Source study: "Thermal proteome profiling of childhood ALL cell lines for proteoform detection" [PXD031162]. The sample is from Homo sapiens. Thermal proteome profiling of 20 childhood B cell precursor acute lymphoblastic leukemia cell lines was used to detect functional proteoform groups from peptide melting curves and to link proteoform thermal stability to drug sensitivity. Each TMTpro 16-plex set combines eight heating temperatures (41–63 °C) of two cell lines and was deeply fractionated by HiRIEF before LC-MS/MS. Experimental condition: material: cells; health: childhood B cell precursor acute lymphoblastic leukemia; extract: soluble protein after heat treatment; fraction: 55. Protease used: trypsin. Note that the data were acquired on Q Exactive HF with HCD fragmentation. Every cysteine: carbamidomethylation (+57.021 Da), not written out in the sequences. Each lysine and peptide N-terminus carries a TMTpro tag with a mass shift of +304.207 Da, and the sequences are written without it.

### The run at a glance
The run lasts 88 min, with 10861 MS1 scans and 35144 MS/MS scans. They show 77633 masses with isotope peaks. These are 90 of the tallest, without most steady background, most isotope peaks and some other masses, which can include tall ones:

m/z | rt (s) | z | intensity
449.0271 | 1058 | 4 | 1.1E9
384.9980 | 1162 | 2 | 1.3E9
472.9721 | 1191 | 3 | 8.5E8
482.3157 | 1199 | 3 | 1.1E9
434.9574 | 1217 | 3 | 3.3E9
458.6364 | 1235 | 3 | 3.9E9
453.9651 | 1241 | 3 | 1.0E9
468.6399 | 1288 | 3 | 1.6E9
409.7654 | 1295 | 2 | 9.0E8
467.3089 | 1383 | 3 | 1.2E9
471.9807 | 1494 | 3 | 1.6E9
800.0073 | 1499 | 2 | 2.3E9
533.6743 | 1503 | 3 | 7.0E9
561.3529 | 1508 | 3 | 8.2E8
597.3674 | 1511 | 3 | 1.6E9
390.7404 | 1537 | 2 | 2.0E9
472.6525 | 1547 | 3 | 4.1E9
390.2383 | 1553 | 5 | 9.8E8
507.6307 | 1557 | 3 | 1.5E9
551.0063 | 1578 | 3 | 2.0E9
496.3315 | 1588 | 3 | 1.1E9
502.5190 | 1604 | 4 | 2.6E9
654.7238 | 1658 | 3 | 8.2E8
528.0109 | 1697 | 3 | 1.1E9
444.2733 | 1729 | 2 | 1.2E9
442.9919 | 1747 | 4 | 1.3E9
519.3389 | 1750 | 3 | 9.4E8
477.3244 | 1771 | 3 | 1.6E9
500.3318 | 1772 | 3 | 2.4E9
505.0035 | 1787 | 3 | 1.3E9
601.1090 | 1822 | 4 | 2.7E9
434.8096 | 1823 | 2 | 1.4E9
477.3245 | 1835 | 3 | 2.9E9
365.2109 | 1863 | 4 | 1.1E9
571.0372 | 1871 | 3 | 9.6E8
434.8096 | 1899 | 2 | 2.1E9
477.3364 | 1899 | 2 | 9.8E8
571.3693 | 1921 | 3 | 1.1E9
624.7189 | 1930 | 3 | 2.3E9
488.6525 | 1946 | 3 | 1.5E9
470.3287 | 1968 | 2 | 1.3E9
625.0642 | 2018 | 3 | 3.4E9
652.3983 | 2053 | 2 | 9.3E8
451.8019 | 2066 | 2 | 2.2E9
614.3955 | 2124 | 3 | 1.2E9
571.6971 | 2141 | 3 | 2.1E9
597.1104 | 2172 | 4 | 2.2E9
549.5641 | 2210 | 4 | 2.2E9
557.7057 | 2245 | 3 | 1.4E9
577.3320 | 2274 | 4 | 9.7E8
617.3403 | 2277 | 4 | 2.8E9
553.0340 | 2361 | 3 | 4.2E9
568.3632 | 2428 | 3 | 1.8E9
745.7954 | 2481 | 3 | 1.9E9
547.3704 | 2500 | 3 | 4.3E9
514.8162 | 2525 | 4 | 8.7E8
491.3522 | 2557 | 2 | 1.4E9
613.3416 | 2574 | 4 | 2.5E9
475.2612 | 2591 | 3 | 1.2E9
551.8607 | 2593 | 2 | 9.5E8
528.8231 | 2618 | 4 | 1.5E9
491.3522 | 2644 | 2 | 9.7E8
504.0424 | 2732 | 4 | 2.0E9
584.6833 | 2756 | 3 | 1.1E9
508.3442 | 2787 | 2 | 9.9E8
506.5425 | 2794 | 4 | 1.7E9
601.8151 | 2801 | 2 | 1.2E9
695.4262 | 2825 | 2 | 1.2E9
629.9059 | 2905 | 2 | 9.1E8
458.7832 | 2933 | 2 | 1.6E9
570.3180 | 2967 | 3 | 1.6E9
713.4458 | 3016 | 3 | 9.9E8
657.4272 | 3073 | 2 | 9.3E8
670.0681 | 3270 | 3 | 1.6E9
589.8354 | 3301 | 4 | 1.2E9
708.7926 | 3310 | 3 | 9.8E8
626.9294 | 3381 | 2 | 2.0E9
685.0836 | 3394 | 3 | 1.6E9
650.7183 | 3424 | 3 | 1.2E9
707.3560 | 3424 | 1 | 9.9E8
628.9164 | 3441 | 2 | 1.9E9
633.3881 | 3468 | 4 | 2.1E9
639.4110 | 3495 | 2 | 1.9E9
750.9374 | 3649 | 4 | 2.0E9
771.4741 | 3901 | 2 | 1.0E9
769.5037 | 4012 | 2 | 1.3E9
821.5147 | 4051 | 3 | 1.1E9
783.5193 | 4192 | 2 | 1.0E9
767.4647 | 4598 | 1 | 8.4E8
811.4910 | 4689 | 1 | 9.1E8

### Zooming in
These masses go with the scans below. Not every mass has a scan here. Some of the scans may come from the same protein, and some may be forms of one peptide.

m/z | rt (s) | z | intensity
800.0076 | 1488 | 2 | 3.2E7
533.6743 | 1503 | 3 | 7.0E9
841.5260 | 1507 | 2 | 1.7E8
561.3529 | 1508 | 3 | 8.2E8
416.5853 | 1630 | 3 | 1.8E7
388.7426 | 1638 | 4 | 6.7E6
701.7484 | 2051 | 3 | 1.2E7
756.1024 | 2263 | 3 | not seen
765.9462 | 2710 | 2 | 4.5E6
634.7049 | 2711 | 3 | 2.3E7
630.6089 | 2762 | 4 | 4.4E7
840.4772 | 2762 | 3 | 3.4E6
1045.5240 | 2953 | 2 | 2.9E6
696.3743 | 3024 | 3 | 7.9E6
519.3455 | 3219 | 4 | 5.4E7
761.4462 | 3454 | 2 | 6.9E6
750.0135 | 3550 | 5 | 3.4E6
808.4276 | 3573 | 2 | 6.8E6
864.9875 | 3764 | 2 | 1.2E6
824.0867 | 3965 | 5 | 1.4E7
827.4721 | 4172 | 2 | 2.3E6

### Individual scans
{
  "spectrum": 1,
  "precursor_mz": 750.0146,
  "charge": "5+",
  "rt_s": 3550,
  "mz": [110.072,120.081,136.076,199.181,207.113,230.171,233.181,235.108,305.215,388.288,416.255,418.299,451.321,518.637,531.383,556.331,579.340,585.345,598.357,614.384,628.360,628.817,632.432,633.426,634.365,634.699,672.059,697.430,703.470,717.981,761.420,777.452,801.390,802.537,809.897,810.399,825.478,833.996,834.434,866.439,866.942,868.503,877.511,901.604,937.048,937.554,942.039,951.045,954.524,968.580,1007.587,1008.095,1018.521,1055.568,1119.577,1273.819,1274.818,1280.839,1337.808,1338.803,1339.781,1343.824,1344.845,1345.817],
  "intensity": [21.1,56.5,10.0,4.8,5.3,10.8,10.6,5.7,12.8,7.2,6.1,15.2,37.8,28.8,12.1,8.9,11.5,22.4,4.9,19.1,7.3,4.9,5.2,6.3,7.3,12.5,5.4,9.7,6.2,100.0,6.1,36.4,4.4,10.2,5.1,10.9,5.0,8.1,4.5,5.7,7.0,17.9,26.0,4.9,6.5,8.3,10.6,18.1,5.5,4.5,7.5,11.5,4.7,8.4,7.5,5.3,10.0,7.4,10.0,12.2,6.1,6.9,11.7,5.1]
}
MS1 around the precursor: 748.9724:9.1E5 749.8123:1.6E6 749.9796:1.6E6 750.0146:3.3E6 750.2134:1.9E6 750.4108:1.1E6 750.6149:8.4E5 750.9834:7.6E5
Putative peptide: RKPVEGYDISFLITNFHTEQM[+15.9949]YK with an M+1 precursor
Probability: 99%
Could also be: none
Protein: Actin-related protein 2/3 complex subunit 4 (ARPC4, P59998)
Assigned peaks:
mz,ion
120.08,imm. F
451.32,y1
777.45,b8^2
518.64,b8^3
877.51,b10^2
585.35,b10^3
110.07,imm. H
614.38,y2
951.05,b11^2
868.50,b10-H2O^2
305.22,intact tag
634.70,b11^3+i
1008.10,b12^2+i
810.40,y10^2+i
942.04,b11-H2O^2
136.08,imm. Y
556.33,b9^3
1055.57,y6-CH4SO
834.00,b9^2
1119.58,y6
1007.59,b12^2
634.37,b11^3
866.94,y11^2+i
761.42,y3
866.44,y11^2
235.11,SF internal
954.52,y5-CH4SO
672.06,b12^3
207.11,SF-CO internal
809.90,y10^2
825.48,b9-NH3^2
628.82,y7^2
1018.52,y5
801.39,y10-NH3^2

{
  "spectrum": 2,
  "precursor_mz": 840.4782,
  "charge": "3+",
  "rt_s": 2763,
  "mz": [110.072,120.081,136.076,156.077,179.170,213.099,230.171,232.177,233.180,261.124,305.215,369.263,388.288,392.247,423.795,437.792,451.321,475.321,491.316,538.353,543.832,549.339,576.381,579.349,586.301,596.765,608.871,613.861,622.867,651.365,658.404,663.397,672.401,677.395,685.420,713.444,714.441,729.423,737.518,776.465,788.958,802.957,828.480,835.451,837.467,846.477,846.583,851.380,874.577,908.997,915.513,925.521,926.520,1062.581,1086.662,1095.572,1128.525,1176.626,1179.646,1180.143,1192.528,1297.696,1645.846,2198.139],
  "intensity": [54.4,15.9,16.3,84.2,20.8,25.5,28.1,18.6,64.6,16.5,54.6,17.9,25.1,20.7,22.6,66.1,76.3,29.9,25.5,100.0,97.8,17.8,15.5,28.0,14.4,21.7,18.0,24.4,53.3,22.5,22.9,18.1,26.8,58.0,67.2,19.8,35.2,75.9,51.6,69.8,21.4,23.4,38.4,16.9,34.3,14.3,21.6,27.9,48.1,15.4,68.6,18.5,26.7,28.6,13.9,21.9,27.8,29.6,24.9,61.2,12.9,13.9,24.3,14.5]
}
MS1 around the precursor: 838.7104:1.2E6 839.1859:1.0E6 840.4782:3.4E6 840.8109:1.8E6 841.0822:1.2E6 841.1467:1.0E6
Putative peptide: KHPDASVNFSE[+14.0157]FSK
Probability: 90%
Could also be: none
Protein: High mobility group protein B1 (HMGB1, P09429)
Assigned peaks:
mz,ion
538.35,y2
543.83,b4^2
451.32,y1
729.42,b8^2
915.51,y5
685.42,y3
437.79,b2^2
305.22,intact tag
110.07,imm. H
622.87,b6^2
737.52,b1
874.58,b2
828.48,y4
837.47,b10-H2O^2
1176.63,y7
1062.58,y6
579.35,b5^2
672.40,b7^2
613.86,b6-H2O^2
1645.85,y12
802.96,b9^2
846.58,a2
663.40,b7-H2O^2
369.26,b1^2
120.08,imm. F
909.00,b11-H2O^2
846.48,b10^2
1086.66,b4

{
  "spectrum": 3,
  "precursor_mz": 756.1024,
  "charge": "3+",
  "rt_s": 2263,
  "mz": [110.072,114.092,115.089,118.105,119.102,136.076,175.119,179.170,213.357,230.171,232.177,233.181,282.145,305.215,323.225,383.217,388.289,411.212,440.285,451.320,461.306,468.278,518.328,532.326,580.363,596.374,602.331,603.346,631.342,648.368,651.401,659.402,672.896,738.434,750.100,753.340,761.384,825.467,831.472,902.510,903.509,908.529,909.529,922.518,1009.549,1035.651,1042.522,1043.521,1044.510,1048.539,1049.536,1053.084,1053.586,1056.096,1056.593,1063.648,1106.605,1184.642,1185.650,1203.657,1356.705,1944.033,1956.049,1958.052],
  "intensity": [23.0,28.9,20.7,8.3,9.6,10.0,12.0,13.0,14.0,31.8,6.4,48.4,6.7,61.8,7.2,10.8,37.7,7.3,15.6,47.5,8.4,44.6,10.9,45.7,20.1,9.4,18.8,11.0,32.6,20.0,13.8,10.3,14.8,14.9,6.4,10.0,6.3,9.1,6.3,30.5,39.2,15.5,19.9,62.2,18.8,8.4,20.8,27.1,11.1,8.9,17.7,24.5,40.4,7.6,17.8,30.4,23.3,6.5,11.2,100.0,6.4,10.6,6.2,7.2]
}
Putative peptide: YYKPPSPSSAEK
Probability: 99%
Could also be: none
Protein: Nucleoporin NUP188 (NUP188, Q5SRE5)
Assigned peaks:
mz,ion
1203.66,y9
922.52,y6
305.22,intact tag
451.32,y1
532.33,b3^2
468.28,b1
631.34,b2
1063.65,b3
1106.61,y8
580.36,y2
602.33,y9^2
1009.55,y7
440.29,a1
738.43,y4
672.90,b6^2
651.40,y3
1185.65,y9-H2O
603.35,a2
136.08,imm. Y
596.37,YK internal
825.47,y5
1035.65,a3
282.15,PPS internal
750.10,prec-H2O^3

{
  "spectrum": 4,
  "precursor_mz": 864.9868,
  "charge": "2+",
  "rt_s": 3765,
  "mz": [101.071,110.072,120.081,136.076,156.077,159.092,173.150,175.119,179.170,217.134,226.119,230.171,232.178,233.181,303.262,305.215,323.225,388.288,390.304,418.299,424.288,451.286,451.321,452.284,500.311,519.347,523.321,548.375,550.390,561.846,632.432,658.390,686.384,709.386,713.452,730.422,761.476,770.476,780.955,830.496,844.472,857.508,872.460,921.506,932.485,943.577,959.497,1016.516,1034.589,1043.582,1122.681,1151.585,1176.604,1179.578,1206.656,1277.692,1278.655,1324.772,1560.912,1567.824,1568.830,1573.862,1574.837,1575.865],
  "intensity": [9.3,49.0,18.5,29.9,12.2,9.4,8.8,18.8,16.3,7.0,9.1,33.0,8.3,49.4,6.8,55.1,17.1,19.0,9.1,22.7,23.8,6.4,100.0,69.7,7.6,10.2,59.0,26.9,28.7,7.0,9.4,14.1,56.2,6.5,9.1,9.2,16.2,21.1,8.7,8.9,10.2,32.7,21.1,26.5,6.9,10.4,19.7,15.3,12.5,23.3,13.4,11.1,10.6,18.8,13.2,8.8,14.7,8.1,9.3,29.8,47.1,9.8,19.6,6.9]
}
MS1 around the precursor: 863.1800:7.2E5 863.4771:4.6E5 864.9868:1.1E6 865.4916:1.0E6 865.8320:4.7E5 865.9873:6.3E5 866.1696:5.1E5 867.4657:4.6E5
Putative peptide: FAYWSGYVK
Probability: 99%
Could also be: none
Protein: Nucleoporin NUP188 (NUP188, Q5SRE5)
Assigned peaks:
mz,ion
451.32,y1
452.28,b1
523.32,b2
686.38,b3
305.22,intact tag
857.51,y5
136.08,imm. Y
550.39,y2
424.29,a1
1043.58,y6
770.48,y4
872.46,b4
959.50,b5
1179.58,b7
120.08,imm. F
1016.52,b6
1278.66,b8
658.39,a3
1206.66,y7
1151.59,a7
844.47,a4
159.09,imm. W
713.45,y3
1277.69,y8

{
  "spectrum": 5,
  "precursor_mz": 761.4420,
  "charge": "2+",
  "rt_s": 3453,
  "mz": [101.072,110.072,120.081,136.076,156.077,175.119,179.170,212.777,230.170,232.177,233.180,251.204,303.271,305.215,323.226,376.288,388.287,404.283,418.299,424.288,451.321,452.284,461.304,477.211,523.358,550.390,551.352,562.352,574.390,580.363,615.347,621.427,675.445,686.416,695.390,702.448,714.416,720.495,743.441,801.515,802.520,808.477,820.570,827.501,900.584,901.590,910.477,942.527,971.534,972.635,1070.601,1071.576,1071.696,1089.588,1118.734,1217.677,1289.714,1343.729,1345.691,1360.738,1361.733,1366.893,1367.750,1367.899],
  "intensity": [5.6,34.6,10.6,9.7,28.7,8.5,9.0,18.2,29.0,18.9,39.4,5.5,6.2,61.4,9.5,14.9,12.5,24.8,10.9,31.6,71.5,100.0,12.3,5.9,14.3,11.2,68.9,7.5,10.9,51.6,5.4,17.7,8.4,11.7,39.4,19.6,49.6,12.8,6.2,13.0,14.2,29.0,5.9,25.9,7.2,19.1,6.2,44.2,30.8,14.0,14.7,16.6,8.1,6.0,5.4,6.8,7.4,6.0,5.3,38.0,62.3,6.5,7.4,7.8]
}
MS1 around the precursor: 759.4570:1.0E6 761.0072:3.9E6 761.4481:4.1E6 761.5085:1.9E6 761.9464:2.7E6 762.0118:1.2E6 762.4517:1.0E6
Putative peptide: FVYLDEK
Probability: 90%
Could also be: none
Protein: T-cell leukemia/lymphoma protein 1A (TCL1A, P56279)
Assigned peaks:
mz,ion
452.28,b1
451.32,y1
551.35,b2
305.22,intact tag
580.36,y2
714.42,b3
942.53,b5
695.39,y3
424.29,a1
971.53,y5
808.48,y4
827.50,b4
1071.58,b6
1070.60,y6
523.36,a2
686.42,a3
120.08,imm. F
136.08,imm. Y
562.35,y2-H2O
Further peaks fit a co-eluting peptide: VGLQVVAVK, charge 2, m/z 761.01; its peaks: b2 461.30, y2 550.39, b3 574.39, y3 621.43, b4 702.45, y4 720.50, b5 801.52, b6 900.58

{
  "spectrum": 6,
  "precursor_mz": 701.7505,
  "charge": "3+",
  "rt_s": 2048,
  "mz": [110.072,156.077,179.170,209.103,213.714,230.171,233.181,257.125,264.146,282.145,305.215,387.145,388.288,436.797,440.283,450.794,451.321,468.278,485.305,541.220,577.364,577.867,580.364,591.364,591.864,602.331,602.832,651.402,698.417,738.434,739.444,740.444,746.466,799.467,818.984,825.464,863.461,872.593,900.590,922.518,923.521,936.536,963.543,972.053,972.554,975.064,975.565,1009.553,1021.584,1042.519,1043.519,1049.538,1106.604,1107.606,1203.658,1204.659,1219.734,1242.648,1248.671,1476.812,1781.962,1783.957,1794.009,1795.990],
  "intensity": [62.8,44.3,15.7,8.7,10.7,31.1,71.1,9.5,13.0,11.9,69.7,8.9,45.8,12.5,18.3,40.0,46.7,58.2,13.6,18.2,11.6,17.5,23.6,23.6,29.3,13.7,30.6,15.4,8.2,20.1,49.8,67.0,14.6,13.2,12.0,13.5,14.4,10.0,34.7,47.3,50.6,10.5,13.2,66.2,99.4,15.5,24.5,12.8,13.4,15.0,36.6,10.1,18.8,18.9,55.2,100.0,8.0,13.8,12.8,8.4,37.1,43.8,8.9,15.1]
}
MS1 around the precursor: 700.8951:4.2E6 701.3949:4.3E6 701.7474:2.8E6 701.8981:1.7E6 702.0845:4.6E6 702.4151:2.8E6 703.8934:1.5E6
Compared with scan 3, this peptide measures about 163.06 Da lighter. Recurring here: scan 3's y3, y4, y5, y6, y7, y8, y9 and y9^2. Moved by the same mass, divided by the ion's charge: scan 3's b3 to 900.59 (b2 here), b3^2 to 450.79 (b2^2 here), b6^2 to 591.36 (b5^2 here).
Putative peptide: YKPPSPSSAEK
Probability: 99%
Could also be: none
Protein: Nucleoporin NUP188 (NUP188, Q5SRE5)
Assigned peaks:
mz,ion
305.22,intact tag
468.28,b1
1203.66,y9
923.52,y6+i
922.52,y6
451.32,y1
450.79,b2^2
900.59,b2
591.86,b5^2+i
580.36,y2
591.36,b5^2
738.43,y4
1107.61,y8+i
1106.60,y8
440.28,a1
651.40,y3
602.33,y9^2
825.46,y5
1009.55,y7
282.15,PPS internal
872.59,a2

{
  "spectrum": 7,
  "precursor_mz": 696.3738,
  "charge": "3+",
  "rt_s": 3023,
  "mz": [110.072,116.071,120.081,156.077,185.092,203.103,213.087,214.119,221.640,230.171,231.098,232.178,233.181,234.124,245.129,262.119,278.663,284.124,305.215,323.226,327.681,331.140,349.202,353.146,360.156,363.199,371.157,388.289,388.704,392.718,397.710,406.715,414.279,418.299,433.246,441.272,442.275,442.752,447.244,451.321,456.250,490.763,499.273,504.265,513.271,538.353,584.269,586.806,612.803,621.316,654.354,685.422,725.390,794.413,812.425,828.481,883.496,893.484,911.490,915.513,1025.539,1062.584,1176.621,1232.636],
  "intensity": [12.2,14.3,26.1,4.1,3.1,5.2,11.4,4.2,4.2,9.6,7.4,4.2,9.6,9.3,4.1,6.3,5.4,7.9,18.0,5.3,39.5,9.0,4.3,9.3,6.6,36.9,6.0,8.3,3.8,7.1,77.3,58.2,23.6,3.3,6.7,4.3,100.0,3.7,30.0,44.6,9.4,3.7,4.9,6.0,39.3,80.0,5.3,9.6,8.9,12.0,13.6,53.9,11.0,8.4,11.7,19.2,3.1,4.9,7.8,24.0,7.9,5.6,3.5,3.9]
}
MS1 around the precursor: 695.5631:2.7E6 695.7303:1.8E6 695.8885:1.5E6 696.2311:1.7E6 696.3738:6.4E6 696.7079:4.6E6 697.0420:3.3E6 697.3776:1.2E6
Compared with scan 2, the neutral mass is about 432.31 Da lighter. Recurring here: scan 2's y1, y2, y3, y4, y5, y6 and y7. Moved by the same mass, divided by the ion's charge: scan 2's b2 to 442.28 (b1 here), b2^2 to 221.64 (b1^2 here), b4 to 654.35 (b3 here), b4^2 to 327.68 (b3^2 here), b5^2 to 363.20 (b4^2 here).
Putative peptide: HPDASVNFSE[+14.0157]FSK
Probability: 90%
Could also be: none
Protein: High mobility group protein B1 (HMGB1, P09429)
Assigned peaks:
mz,ion
442.28,b1
538.35,y2
397.71,b5-H2O^2
406.72,b5^2
685.42,y3
451.32,y1
327.68,b3^2
513.27,b7^2
363.20,b4^2
447.24,b6-H2O^2
120.08,imm. F
915.51,y5
414.28,a1
828.48,y4
305.22,intact tag
654.35,b3
110.07,imm. H
621.32,b9-H2O^2
812.43,b5
213.09,PD internal
725.39,b4
586.81,b8^2
456.25,b6^2
234.12,NF-CO internal
794.41,b5-H2O
1025.54,b7
284.12,PDA internal
911.49,b6
231.10,SE[+14.0157] internal
262.12,NF internal
371.16,PDAS internal
504.27,b7-H2O^2
1062.58,y6
584.27,PDASVN internal
203.10,SE[+14.0157]-CO internal
893.48,b6-H2O
221.64,b1^2
214.12,VN internal
1176.62,y7
883.50,a6
185.09,PD-CO internal

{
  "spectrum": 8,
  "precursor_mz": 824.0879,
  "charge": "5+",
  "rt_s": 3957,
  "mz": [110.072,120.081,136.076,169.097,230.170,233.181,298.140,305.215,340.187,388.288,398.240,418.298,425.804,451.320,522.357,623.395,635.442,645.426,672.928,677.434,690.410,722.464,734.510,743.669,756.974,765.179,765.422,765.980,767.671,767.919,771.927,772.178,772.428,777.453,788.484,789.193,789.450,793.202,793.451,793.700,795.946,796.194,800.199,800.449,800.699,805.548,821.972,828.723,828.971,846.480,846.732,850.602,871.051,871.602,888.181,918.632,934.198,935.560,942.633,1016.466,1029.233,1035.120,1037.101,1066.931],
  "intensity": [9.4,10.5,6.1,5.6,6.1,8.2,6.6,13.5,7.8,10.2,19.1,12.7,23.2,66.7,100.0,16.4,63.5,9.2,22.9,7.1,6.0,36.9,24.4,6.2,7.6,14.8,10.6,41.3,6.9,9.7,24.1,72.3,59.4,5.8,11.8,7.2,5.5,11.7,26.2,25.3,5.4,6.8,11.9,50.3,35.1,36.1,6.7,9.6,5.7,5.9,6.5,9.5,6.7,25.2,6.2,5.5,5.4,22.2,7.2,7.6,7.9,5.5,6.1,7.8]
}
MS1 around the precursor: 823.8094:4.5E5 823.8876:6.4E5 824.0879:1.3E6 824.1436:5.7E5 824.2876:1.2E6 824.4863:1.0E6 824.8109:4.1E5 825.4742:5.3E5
Putative peptide: LKPPSNVVSPLEQALSQHGAHGNNLIAVLAK with an M+1 precursor
Probability: 95%
Could also be: none
Protein: Nucleoporin NUP188 (NUP188, Q5SRE5)
Assigned peaks:
mz,ion
522.36,y2
451.32,y1
635.44,y3
765.98,b9^2
722.46,b8^2
805.55,y5
734.51,y4
425.80,b2^2
672.93,b7^2
623.40,b6^2
305.22,intact tag
418.30,b1
850.60,b2
110.07,imm. H
340.19,PLE internal
756.97,b9-H2O^2
871.05,b11^2
888.18,b20^3
918.63,y6
1035.12,b14^2

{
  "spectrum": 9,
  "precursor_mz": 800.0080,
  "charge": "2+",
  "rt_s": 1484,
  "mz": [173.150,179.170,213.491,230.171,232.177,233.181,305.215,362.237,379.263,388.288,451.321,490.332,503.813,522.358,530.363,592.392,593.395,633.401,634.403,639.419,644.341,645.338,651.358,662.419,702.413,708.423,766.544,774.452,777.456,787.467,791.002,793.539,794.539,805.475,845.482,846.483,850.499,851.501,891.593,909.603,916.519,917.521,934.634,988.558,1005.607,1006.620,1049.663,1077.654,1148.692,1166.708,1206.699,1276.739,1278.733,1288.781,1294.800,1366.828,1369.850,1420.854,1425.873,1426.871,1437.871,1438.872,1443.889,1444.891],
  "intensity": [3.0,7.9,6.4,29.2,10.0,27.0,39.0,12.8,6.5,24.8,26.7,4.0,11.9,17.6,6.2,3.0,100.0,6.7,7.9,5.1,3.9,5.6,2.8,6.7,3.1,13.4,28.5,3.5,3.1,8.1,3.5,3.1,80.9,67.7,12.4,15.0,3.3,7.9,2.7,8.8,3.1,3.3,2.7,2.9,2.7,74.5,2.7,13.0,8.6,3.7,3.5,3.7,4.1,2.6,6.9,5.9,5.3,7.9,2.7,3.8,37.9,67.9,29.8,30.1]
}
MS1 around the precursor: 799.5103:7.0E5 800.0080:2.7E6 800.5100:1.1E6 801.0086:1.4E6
Putative peptide: GKPDAAK
Probability: 99%
Could also be: none
Protein: High mobility group protein B1 (HMGB1, P09429)
Assigned peaks:
mz,ion
593.40,y3
794.54,b2
1006.62,b4
805.48,y5
305.22,intact tag
766.54,a2
451.32,y1
522.36,y2
708.42,y4
1077.65,b5
362.24,b1
503.81,b4^2
1148.69,b6
787.47,y5-H2O
530.36,KP internal
791.00,prec-H2O^2
1049.66,a5
891.59,b3

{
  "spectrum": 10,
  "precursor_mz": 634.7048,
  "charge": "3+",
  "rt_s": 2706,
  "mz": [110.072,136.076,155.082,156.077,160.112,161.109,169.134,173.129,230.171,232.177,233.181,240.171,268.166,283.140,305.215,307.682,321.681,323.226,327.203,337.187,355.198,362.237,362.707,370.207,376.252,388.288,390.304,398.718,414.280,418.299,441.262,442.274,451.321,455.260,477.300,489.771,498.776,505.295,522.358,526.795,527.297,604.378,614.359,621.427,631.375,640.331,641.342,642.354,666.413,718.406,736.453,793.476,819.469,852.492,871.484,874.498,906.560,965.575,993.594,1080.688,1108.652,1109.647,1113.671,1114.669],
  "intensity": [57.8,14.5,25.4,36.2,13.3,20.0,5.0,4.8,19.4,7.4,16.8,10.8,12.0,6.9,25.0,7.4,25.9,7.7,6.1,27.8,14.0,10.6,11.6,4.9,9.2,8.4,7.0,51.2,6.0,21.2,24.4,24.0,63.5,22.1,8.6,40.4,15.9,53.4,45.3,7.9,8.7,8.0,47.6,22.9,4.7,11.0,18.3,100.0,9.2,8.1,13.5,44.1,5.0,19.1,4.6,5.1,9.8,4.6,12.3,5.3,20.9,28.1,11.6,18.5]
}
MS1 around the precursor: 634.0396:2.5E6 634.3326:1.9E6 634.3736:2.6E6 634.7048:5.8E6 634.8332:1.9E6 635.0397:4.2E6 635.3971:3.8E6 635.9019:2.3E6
Putative peptide: GE[+14.0157]HPGLSIGDVAK
Probability: 90%
Could also be: none
Protein: High mobility group protein B1 (HMGB1, P09429) (or a close relative)
Assigned peaks:
mz,ion
642.35,b3
451.32,y1
110.07,imm. H
505.30,b2
398.72,b5^2
614.36,a3
522.36,y2
793.48,y5
489.77,b7-H2O^2
321.68,b3^2
155.08,PG internal
305.22,intact tag
621.43,y3
455.26,b6^2
641.34,b10^2
498.78,b7^2
355.20,PGLS internal
736.45,y4
993.59,y7
268.17,PGL internal
362.24,b1
906.56,y6
477.30,a2
370.21,b4^2

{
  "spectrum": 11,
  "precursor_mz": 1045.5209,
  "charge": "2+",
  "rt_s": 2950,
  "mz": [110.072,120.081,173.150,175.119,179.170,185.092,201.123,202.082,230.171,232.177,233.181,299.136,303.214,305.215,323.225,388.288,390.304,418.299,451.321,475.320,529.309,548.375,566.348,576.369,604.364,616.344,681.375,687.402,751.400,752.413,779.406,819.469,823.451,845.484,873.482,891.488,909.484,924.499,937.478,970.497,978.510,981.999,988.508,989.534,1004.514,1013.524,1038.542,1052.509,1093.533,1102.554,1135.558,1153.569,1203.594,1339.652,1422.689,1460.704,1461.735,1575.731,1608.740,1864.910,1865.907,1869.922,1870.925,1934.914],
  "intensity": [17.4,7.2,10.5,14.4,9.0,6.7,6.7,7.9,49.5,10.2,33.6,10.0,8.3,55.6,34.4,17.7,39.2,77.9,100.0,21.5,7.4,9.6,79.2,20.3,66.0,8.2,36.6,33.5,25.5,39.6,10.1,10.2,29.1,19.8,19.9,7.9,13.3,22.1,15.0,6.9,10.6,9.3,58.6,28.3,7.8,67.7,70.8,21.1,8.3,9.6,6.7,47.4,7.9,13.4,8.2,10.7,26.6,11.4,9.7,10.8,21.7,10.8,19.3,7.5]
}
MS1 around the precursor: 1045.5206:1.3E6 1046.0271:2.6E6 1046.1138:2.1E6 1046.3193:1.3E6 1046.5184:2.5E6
Putative peptide: LGEM[+15.9949]WN[+0.9840]NTAADDK
Probability: 99%
Could also be: none
Protein: High mobility group protein B1 (HMGB1, P09429) (or a close relative)
Assigned peaks:
mz,ion
451.32,y1
566.35,y2
418.30,b1
1038.54,y7
1013.52,prec-CH4SO^2
604.36,b3
988.51,b6-CH4SO
305.22,intact tag
1153.57,y8
752.41,y4
390.30,a1
681.38,y3
687.40,b4-CH4SO
823.45,y5
751.40,b4
924.50,y6
475.32,b2
1052.51,b6
576.37,a3
873.48,b5-CH4SO
937.48,b5
1339.65,y9
909.48,a5
1575.73,b12-CH4SO
1460.70,b11-CH4SO
1608.74,y12-CH4SO
1102.55,b7-CH4SO
1422.69,y10-CH4SO
1203.59,b8-CH4SO
1135.56,y8-H2O

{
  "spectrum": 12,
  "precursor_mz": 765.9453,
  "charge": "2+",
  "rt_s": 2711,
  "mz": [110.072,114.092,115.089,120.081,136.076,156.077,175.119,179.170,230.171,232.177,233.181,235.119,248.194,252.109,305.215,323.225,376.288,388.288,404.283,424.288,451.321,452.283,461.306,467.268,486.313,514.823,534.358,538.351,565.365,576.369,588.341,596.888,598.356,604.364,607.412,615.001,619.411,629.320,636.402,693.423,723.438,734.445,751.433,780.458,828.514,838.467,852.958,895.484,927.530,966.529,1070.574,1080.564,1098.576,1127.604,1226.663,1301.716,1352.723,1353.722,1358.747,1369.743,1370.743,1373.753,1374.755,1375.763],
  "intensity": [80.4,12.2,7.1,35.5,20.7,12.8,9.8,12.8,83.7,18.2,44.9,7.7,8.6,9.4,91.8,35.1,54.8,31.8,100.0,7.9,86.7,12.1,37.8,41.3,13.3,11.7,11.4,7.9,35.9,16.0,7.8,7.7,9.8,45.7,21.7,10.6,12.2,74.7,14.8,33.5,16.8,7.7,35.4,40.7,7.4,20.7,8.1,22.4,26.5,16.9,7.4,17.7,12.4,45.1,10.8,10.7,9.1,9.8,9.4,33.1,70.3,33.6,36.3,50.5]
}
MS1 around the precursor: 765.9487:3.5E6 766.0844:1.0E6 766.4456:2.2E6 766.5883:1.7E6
Putative peptide: VGE[+14.0157]FSGANK
Probability: 90%
Could also be: none
Protein: Thioredoxin (TXN, P10599)
Assigned peaks:
mz,ion
404.28,b1
305.22,intact tag
451.32,y1
376.29,a1
604.36,b3
1127.60,y8
780.46,y5
461.31,b2
565.37,y2
120.08,imm. F
751.43,b4
693.42,y4
927.53,y6
895.48,b6
838.47,b5
1080.56,b8
966.53,b7
723.44,a4
576.37,a3
636.40,y3
1070.57,y7

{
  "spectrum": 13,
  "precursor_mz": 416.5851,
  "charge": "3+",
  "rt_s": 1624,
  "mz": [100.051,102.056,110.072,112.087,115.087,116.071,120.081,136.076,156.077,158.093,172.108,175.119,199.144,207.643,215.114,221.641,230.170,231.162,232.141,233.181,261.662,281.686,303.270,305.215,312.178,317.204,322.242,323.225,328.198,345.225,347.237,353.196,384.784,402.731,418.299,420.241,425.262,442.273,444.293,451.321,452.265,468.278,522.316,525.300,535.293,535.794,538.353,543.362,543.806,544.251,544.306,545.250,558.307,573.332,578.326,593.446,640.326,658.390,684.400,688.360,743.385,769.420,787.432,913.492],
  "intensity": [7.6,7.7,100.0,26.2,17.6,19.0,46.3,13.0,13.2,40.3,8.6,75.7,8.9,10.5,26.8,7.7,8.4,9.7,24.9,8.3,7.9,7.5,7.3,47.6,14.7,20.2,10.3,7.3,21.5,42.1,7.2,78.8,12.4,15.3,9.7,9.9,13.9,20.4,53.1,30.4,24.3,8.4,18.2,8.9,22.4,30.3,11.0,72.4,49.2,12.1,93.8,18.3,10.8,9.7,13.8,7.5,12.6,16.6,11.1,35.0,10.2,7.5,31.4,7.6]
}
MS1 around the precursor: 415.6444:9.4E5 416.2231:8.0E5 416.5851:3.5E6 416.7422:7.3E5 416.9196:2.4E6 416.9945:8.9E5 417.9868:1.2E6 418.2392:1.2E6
Putative peptide: REDVVLGR
Probability: 99%
Could also be: none
Protein: T-cell leukemia/lymphoma protein 1A (TCL1A, P56279)
Assigned peaks:
mz,ion
353.20,b3^2
175.12,y1
543.36,y5
444.29,y4
305.22,intact tag
345.23,y3
158.09,y1-NH3
688.36,b3-NH3
787.43,y7
215.11,y2-NH3
112.09,imm. R-NH3
232.14,y2
452.27,b5^2
328.20,y3-NH3
658.39,y6
402.73,b4^2
231.16,b1^2
573.33,b2-NH3
199.14,VV internal
102.06,imm. E
769.42,y7-H2O

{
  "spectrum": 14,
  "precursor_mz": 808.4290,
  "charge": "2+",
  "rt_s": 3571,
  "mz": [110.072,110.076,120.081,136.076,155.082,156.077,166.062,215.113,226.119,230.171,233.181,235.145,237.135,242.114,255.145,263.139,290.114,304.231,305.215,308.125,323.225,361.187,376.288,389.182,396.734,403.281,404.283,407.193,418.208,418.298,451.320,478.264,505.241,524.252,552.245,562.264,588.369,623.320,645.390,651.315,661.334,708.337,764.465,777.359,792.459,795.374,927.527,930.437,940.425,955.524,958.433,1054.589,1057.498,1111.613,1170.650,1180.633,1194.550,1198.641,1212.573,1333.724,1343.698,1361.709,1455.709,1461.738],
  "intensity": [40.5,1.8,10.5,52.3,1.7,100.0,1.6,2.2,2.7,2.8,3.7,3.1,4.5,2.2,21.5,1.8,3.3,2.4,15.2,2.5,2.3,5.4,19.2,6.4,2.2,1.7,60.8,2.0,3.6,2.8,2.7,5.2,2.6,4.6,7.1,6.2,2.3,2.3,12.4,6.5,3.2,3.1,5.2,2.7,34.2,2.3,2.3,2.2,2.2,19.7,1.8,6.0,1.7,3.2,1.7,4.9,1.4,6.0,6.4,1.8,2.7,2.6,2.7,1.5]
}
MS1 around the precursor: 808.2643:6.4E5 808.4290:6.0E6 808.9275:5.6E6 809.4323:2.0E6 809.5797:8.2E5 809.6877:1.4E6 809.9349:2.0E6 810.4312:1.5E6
Putative peptide: VPSGFYVGSYVH
Probability: 99%
Could also be: none
Protein: Elongation factor Ts, mitochondrial (TSFM, P43897)
Assigned peaks:
mz,ion
156.08,y1
404.28,b1
136.08,imm. Y
110.07,imm. H
792.46,b5
255.15,y2
955.52,b6
376.29,a1
305.22,intact tag
645.39,b4
120.08,imm. F
552.25,PSGFY internal
651.32,PSGFYV internal
389.18,PSGF internal
1212.57,y11
562.26,y5
1054.59,b7
1198.64,b9
764.47,a5
1180.63,b9-H2O
237.14,y2-H2O
418.21,y3
290.11,GSY-H2O internal
1111.61,b8
661.33,y6
235.15,YV-CO internal
1343.70,b10-H2O
505.24,y4
1361.71,b10
308.13,GSY internal
588.37,b3
927.53,a6
242.11,PSG internal
407.19,YVGS internal
263.14,YV internal
1170.65,a9
1194.55,y11-H2O

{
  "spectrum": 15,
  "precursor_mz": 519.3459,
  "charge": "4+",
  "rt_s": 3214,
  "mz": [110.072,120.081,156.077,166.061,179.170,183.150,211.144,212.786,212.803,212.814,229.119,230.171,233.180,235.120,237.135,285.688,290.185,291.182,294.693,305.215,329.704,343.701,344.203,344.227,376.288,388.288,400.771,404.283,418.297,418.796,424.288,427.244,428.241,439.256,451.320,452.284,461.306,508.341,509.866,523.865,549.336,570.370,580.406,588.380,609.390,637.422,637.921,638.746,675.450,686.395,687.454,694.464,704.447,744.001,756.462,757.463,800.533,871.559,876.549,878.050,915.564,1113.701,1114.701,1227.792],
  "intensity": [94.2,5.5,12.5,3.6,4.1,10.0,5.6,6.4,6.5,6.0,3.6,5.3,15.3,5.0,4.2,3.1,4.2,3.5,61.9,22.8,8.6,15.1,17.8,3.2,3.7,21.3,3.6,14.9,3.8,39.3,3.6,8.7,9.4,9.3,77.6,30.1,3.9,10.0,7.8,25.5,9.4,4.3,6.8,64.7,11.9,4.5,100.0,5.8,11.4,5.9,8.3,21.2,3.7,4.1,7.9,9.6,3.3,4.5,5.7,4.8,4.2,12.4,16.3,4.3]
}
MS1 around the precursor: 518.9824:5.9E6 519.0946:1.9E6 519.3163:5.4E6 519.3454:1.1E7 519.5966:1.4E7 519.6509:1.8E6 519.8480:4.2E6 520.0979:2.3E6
Putative peptide: VKPIIDLVHK
Probability: 99%
Could also be: none
Protein: Nucleoporin NUP188 (NUP188, Q5SRE5)
Assigned peaks:
mz,ion
637.92,b6^2
110.07,imm. H
451.32,y1
588.38,y2
294.69,y2^2
418.80,b2^2
523.87,b4^2
305.22,intact tag
694.46,b7^2
404.28,b1
183.15,PI-CO internal
439.26,PIID internal
687.45,y3
580.41,b5^2
211.14,PI internal
570.37,y2-H2O
915.56,y5
237.14,VH internal
744.00,b8^2
376.29,a1
400.77,y4^2
229.12,ID internal
800.53,y4
344.23,y3^2

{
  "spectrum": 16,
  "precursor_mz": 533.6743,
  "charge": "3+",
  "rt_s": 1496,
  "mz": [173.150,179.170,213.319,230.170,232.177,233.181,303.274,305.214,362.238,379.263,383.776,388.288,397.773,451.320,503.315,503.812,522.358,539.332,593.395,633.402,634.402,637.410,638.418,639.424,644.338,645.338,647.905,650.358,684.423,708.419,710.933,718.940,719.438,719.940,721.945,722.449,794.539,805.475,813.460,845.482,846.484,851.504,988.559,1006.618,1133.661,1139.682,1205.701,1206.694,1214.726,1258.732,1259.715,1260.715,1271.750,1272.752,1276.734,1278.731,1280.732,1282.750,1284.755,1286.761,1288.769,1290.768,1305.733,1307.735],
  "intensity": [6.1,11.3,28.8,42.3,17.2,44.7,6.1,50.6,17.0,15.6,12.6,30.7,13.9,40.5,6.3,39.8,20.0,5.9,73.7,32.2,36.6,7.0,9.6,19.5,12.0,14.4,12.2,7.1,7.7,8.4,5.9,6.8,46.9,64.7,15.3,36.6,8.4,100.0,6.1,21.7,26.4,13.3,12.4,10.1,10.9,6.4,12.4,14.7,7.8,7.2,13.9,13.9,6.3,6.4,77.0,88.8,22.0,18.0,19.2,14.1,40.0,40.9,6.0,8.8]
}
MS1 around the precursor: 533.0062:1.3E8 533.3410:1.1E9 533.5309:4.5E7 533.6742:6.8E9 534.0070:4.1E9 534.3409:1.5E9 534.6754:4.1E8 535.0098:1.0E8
The same neutral mass as scan 9, in a different charge state and at about the same time. Recurring here: that scan's b2, b4, b4^2, y1, y2, y3, y4 and y5.
Putative peptide: GKPDAAK
Probability: 99%
Could also be: none
Protein: High mobility group protein B1 (HMGB1, P09429)
Assigned peaks:
mz,ion
805.48,y5
593.40,y3
305.21,intact tag
451.32,y1
503.81,b4^2
522.36,y2
362.24,b1
397.77,b2^2
1006.62,b4
794.54,b2
708.42,y4
539.33,b5^2

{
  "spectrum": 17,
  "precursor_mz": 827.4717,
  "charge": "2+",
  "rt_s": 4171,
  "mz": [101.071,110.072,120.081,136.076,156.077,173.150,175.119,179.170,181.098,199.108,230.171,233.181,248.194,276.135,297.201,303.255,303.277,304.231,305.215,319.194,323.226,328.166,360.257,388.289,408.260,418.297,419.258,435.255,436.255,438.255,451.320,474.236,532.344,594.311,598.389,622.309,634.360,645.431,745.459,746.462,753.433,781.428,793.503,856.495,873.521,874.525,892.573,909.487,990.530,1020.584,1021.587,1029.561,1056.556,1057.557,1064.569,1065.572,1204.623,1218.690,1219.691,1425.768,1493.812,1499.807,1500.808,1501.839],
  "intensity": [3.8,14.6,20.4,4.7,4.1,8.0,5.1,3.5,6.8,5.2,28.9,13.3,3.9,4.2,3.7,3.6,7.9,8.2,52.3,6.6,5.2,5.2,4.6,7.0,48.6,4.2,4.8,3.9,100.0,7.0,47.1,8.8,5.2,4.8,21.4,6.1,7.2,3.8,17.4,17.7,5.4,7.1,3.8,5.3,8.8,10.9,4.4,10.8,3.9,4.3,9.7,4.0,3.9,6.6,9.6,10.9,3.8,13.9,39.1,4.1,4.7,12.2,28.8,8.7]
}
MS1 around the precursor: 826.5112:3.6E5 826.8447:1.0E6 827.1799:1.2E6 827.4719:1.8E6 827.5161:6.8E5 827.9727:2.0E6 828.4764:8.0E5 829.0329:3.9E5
Putative peptide: MPTFQFFK
Probability: 99%
Could also be: none
Protein: Thioredoxin (TXN, P10599)
Assigned peaks:
mz,ion
436.26,b1
305.22,intact tag
408.26,a1
451.32,y1
598.39,y2
120.08,imm. F
745.46,y3
1218.69,y7
909.49,b5
474.24,PTFQ internal
873.52,y4
634.36,b3
781.43,b4
181.10,PT-H2O internal
753.43,a4
856.50,y4-NH3
199.11,PT internal
1020.58,y5
276.14,FQ internal
1056.56,b6
101.07,imm. Q

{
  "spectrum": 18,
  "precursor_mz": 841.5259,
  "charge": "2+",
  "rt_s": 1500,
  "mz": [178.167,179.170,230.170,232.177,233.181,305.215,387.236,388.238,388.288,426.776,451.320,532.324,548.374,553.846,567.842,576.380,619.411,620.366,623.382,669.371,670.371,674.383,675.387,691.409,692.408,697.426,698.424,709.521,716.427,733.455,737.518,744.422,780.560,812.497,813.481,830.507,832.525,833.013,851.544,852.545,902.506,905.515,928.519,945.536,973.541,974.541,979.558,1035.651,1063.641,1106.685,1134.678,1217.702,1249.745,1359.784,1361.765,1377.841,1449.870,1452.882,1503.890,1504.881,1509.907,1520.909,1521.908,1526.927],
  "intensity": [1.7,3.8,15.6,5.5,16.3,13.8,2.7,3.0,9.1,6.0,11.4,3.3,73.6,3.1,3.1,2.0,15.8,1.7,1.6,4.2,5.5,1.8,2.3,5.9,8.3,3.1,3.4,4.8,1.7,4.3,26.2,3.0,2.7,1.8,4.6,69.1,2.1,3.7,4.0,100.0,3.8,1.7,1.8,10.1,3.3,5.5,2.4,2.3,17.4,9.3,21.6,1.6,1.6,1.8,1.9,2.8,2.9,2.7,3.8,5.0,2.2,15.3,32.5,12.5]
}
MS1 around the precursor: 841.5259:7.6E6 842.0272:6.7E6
Putative peptide: KDPNAPK
Probability: 99%
Could also be: none
Protein: High mobility group protein B1 (HMGB1, P09429) (or a close relative)
Assigned peaks:
mz,ion
852.55,b2
548.37,y2
830.51,y5
737.52,b1
1134.68,b5
1063.64,b4
619.41,y3
305.22,intact tag
451.32,y1
945.54,y6
1106.69,a5
709.52,a1
813.48,y5-NH3
733.46,y4
833.01,prec-NH3^2
532.32,b4^2
567.84,b5^2
1035.65,a4
832.53,prec-H2O^2
716.43,y4-NH3

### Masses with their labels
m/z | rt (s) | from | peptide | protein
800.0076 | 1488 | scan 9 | GKPDAAK | HMGB1
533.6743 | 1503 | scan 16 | GKPDAAK | HMGB1
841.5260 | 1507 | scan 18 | KDPNAPK | HMGB1 (or a close relative)
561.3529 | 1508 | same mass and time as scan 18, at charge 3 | KDPNAPK | HMGB1 (or a close relative)
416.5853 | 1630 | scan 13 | REDVVLGR | TCL1A
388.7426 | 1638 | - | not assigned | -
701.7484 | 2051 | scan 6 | YKPPSPSSAEK | NUP188
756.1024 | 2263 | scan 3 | YYKPPSPSSAEK | NUP188
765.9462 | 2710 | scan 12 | VGE[+14.0157]FSGANK | TXN
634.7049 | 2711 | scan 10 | GE[+14.0157]HPGLSIGDVAK | HMGB1 (or a close relative)
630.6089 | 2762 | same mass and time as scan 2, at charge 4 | KHPDASVNFSE[+14.0157]FSK | HMGB1
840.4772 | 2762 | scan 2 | KHPDASVNFSE[+14.0157]FSK | HMGB1
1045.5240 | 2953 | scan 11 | LGEM[+15.9949]WN[+0.9840]NTAADDK | HMGB1 (or a close relative)
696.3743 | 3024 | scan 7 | HPDASVNFSE[+14.0157]FSK | HMGB1
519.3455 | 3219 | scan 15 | VKPIIDLVHK | NUP188
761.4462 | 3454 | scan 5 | FVYLDEK | TCL1A
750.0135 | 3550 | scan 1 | RKPVEGYDISFLITNFHTEQM[+15.9949]YK with an M+1 precursor | ARPC4
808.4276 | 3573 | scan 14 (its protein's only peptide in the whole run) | VPSGFYVGSYVH | TSFM (rests on one peptide)
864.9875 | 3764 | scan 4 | FAYWSGYVK | NUP188
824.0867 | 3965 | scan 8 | LKPPSNVVSPLEQALSQHGAHGNNLIAVLAK with an M+1 precursor | NUP188
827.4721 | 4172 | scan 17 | MPTFQFFK | TXN

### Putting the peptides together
- Scans 2, 7, 9, 10, 11, 16 and 18: 6 peptides of High mobility group protein B1 (HMGB1, P09429). These scans cover residues 30-43, 90-96, 115-127, 129-141 and 166-172 of its 215 residues. 3 of the peptides could also come from a close relative.
- Scans 3, 4, 6, 8 and 15: 5 peptides of Nucleoporin NUP188 (NUP188, Q5SRE5). These scans cover residues 49-60, 565-574, 827-857 and 1072-1080 of its 1749 residues.
- Scans 5 and 13: 2 peptides of T-cell leukemia/lymphoma protein 1A (TCL1A, P56279). These scans cover residues 24-30 and 53-60 of its 114 residues.
- Scans 12 and 17: 2 peptides of Thioredoxin (TXN, P10599). These scans cover residues 74-81 and 86-94 of its 105 residues.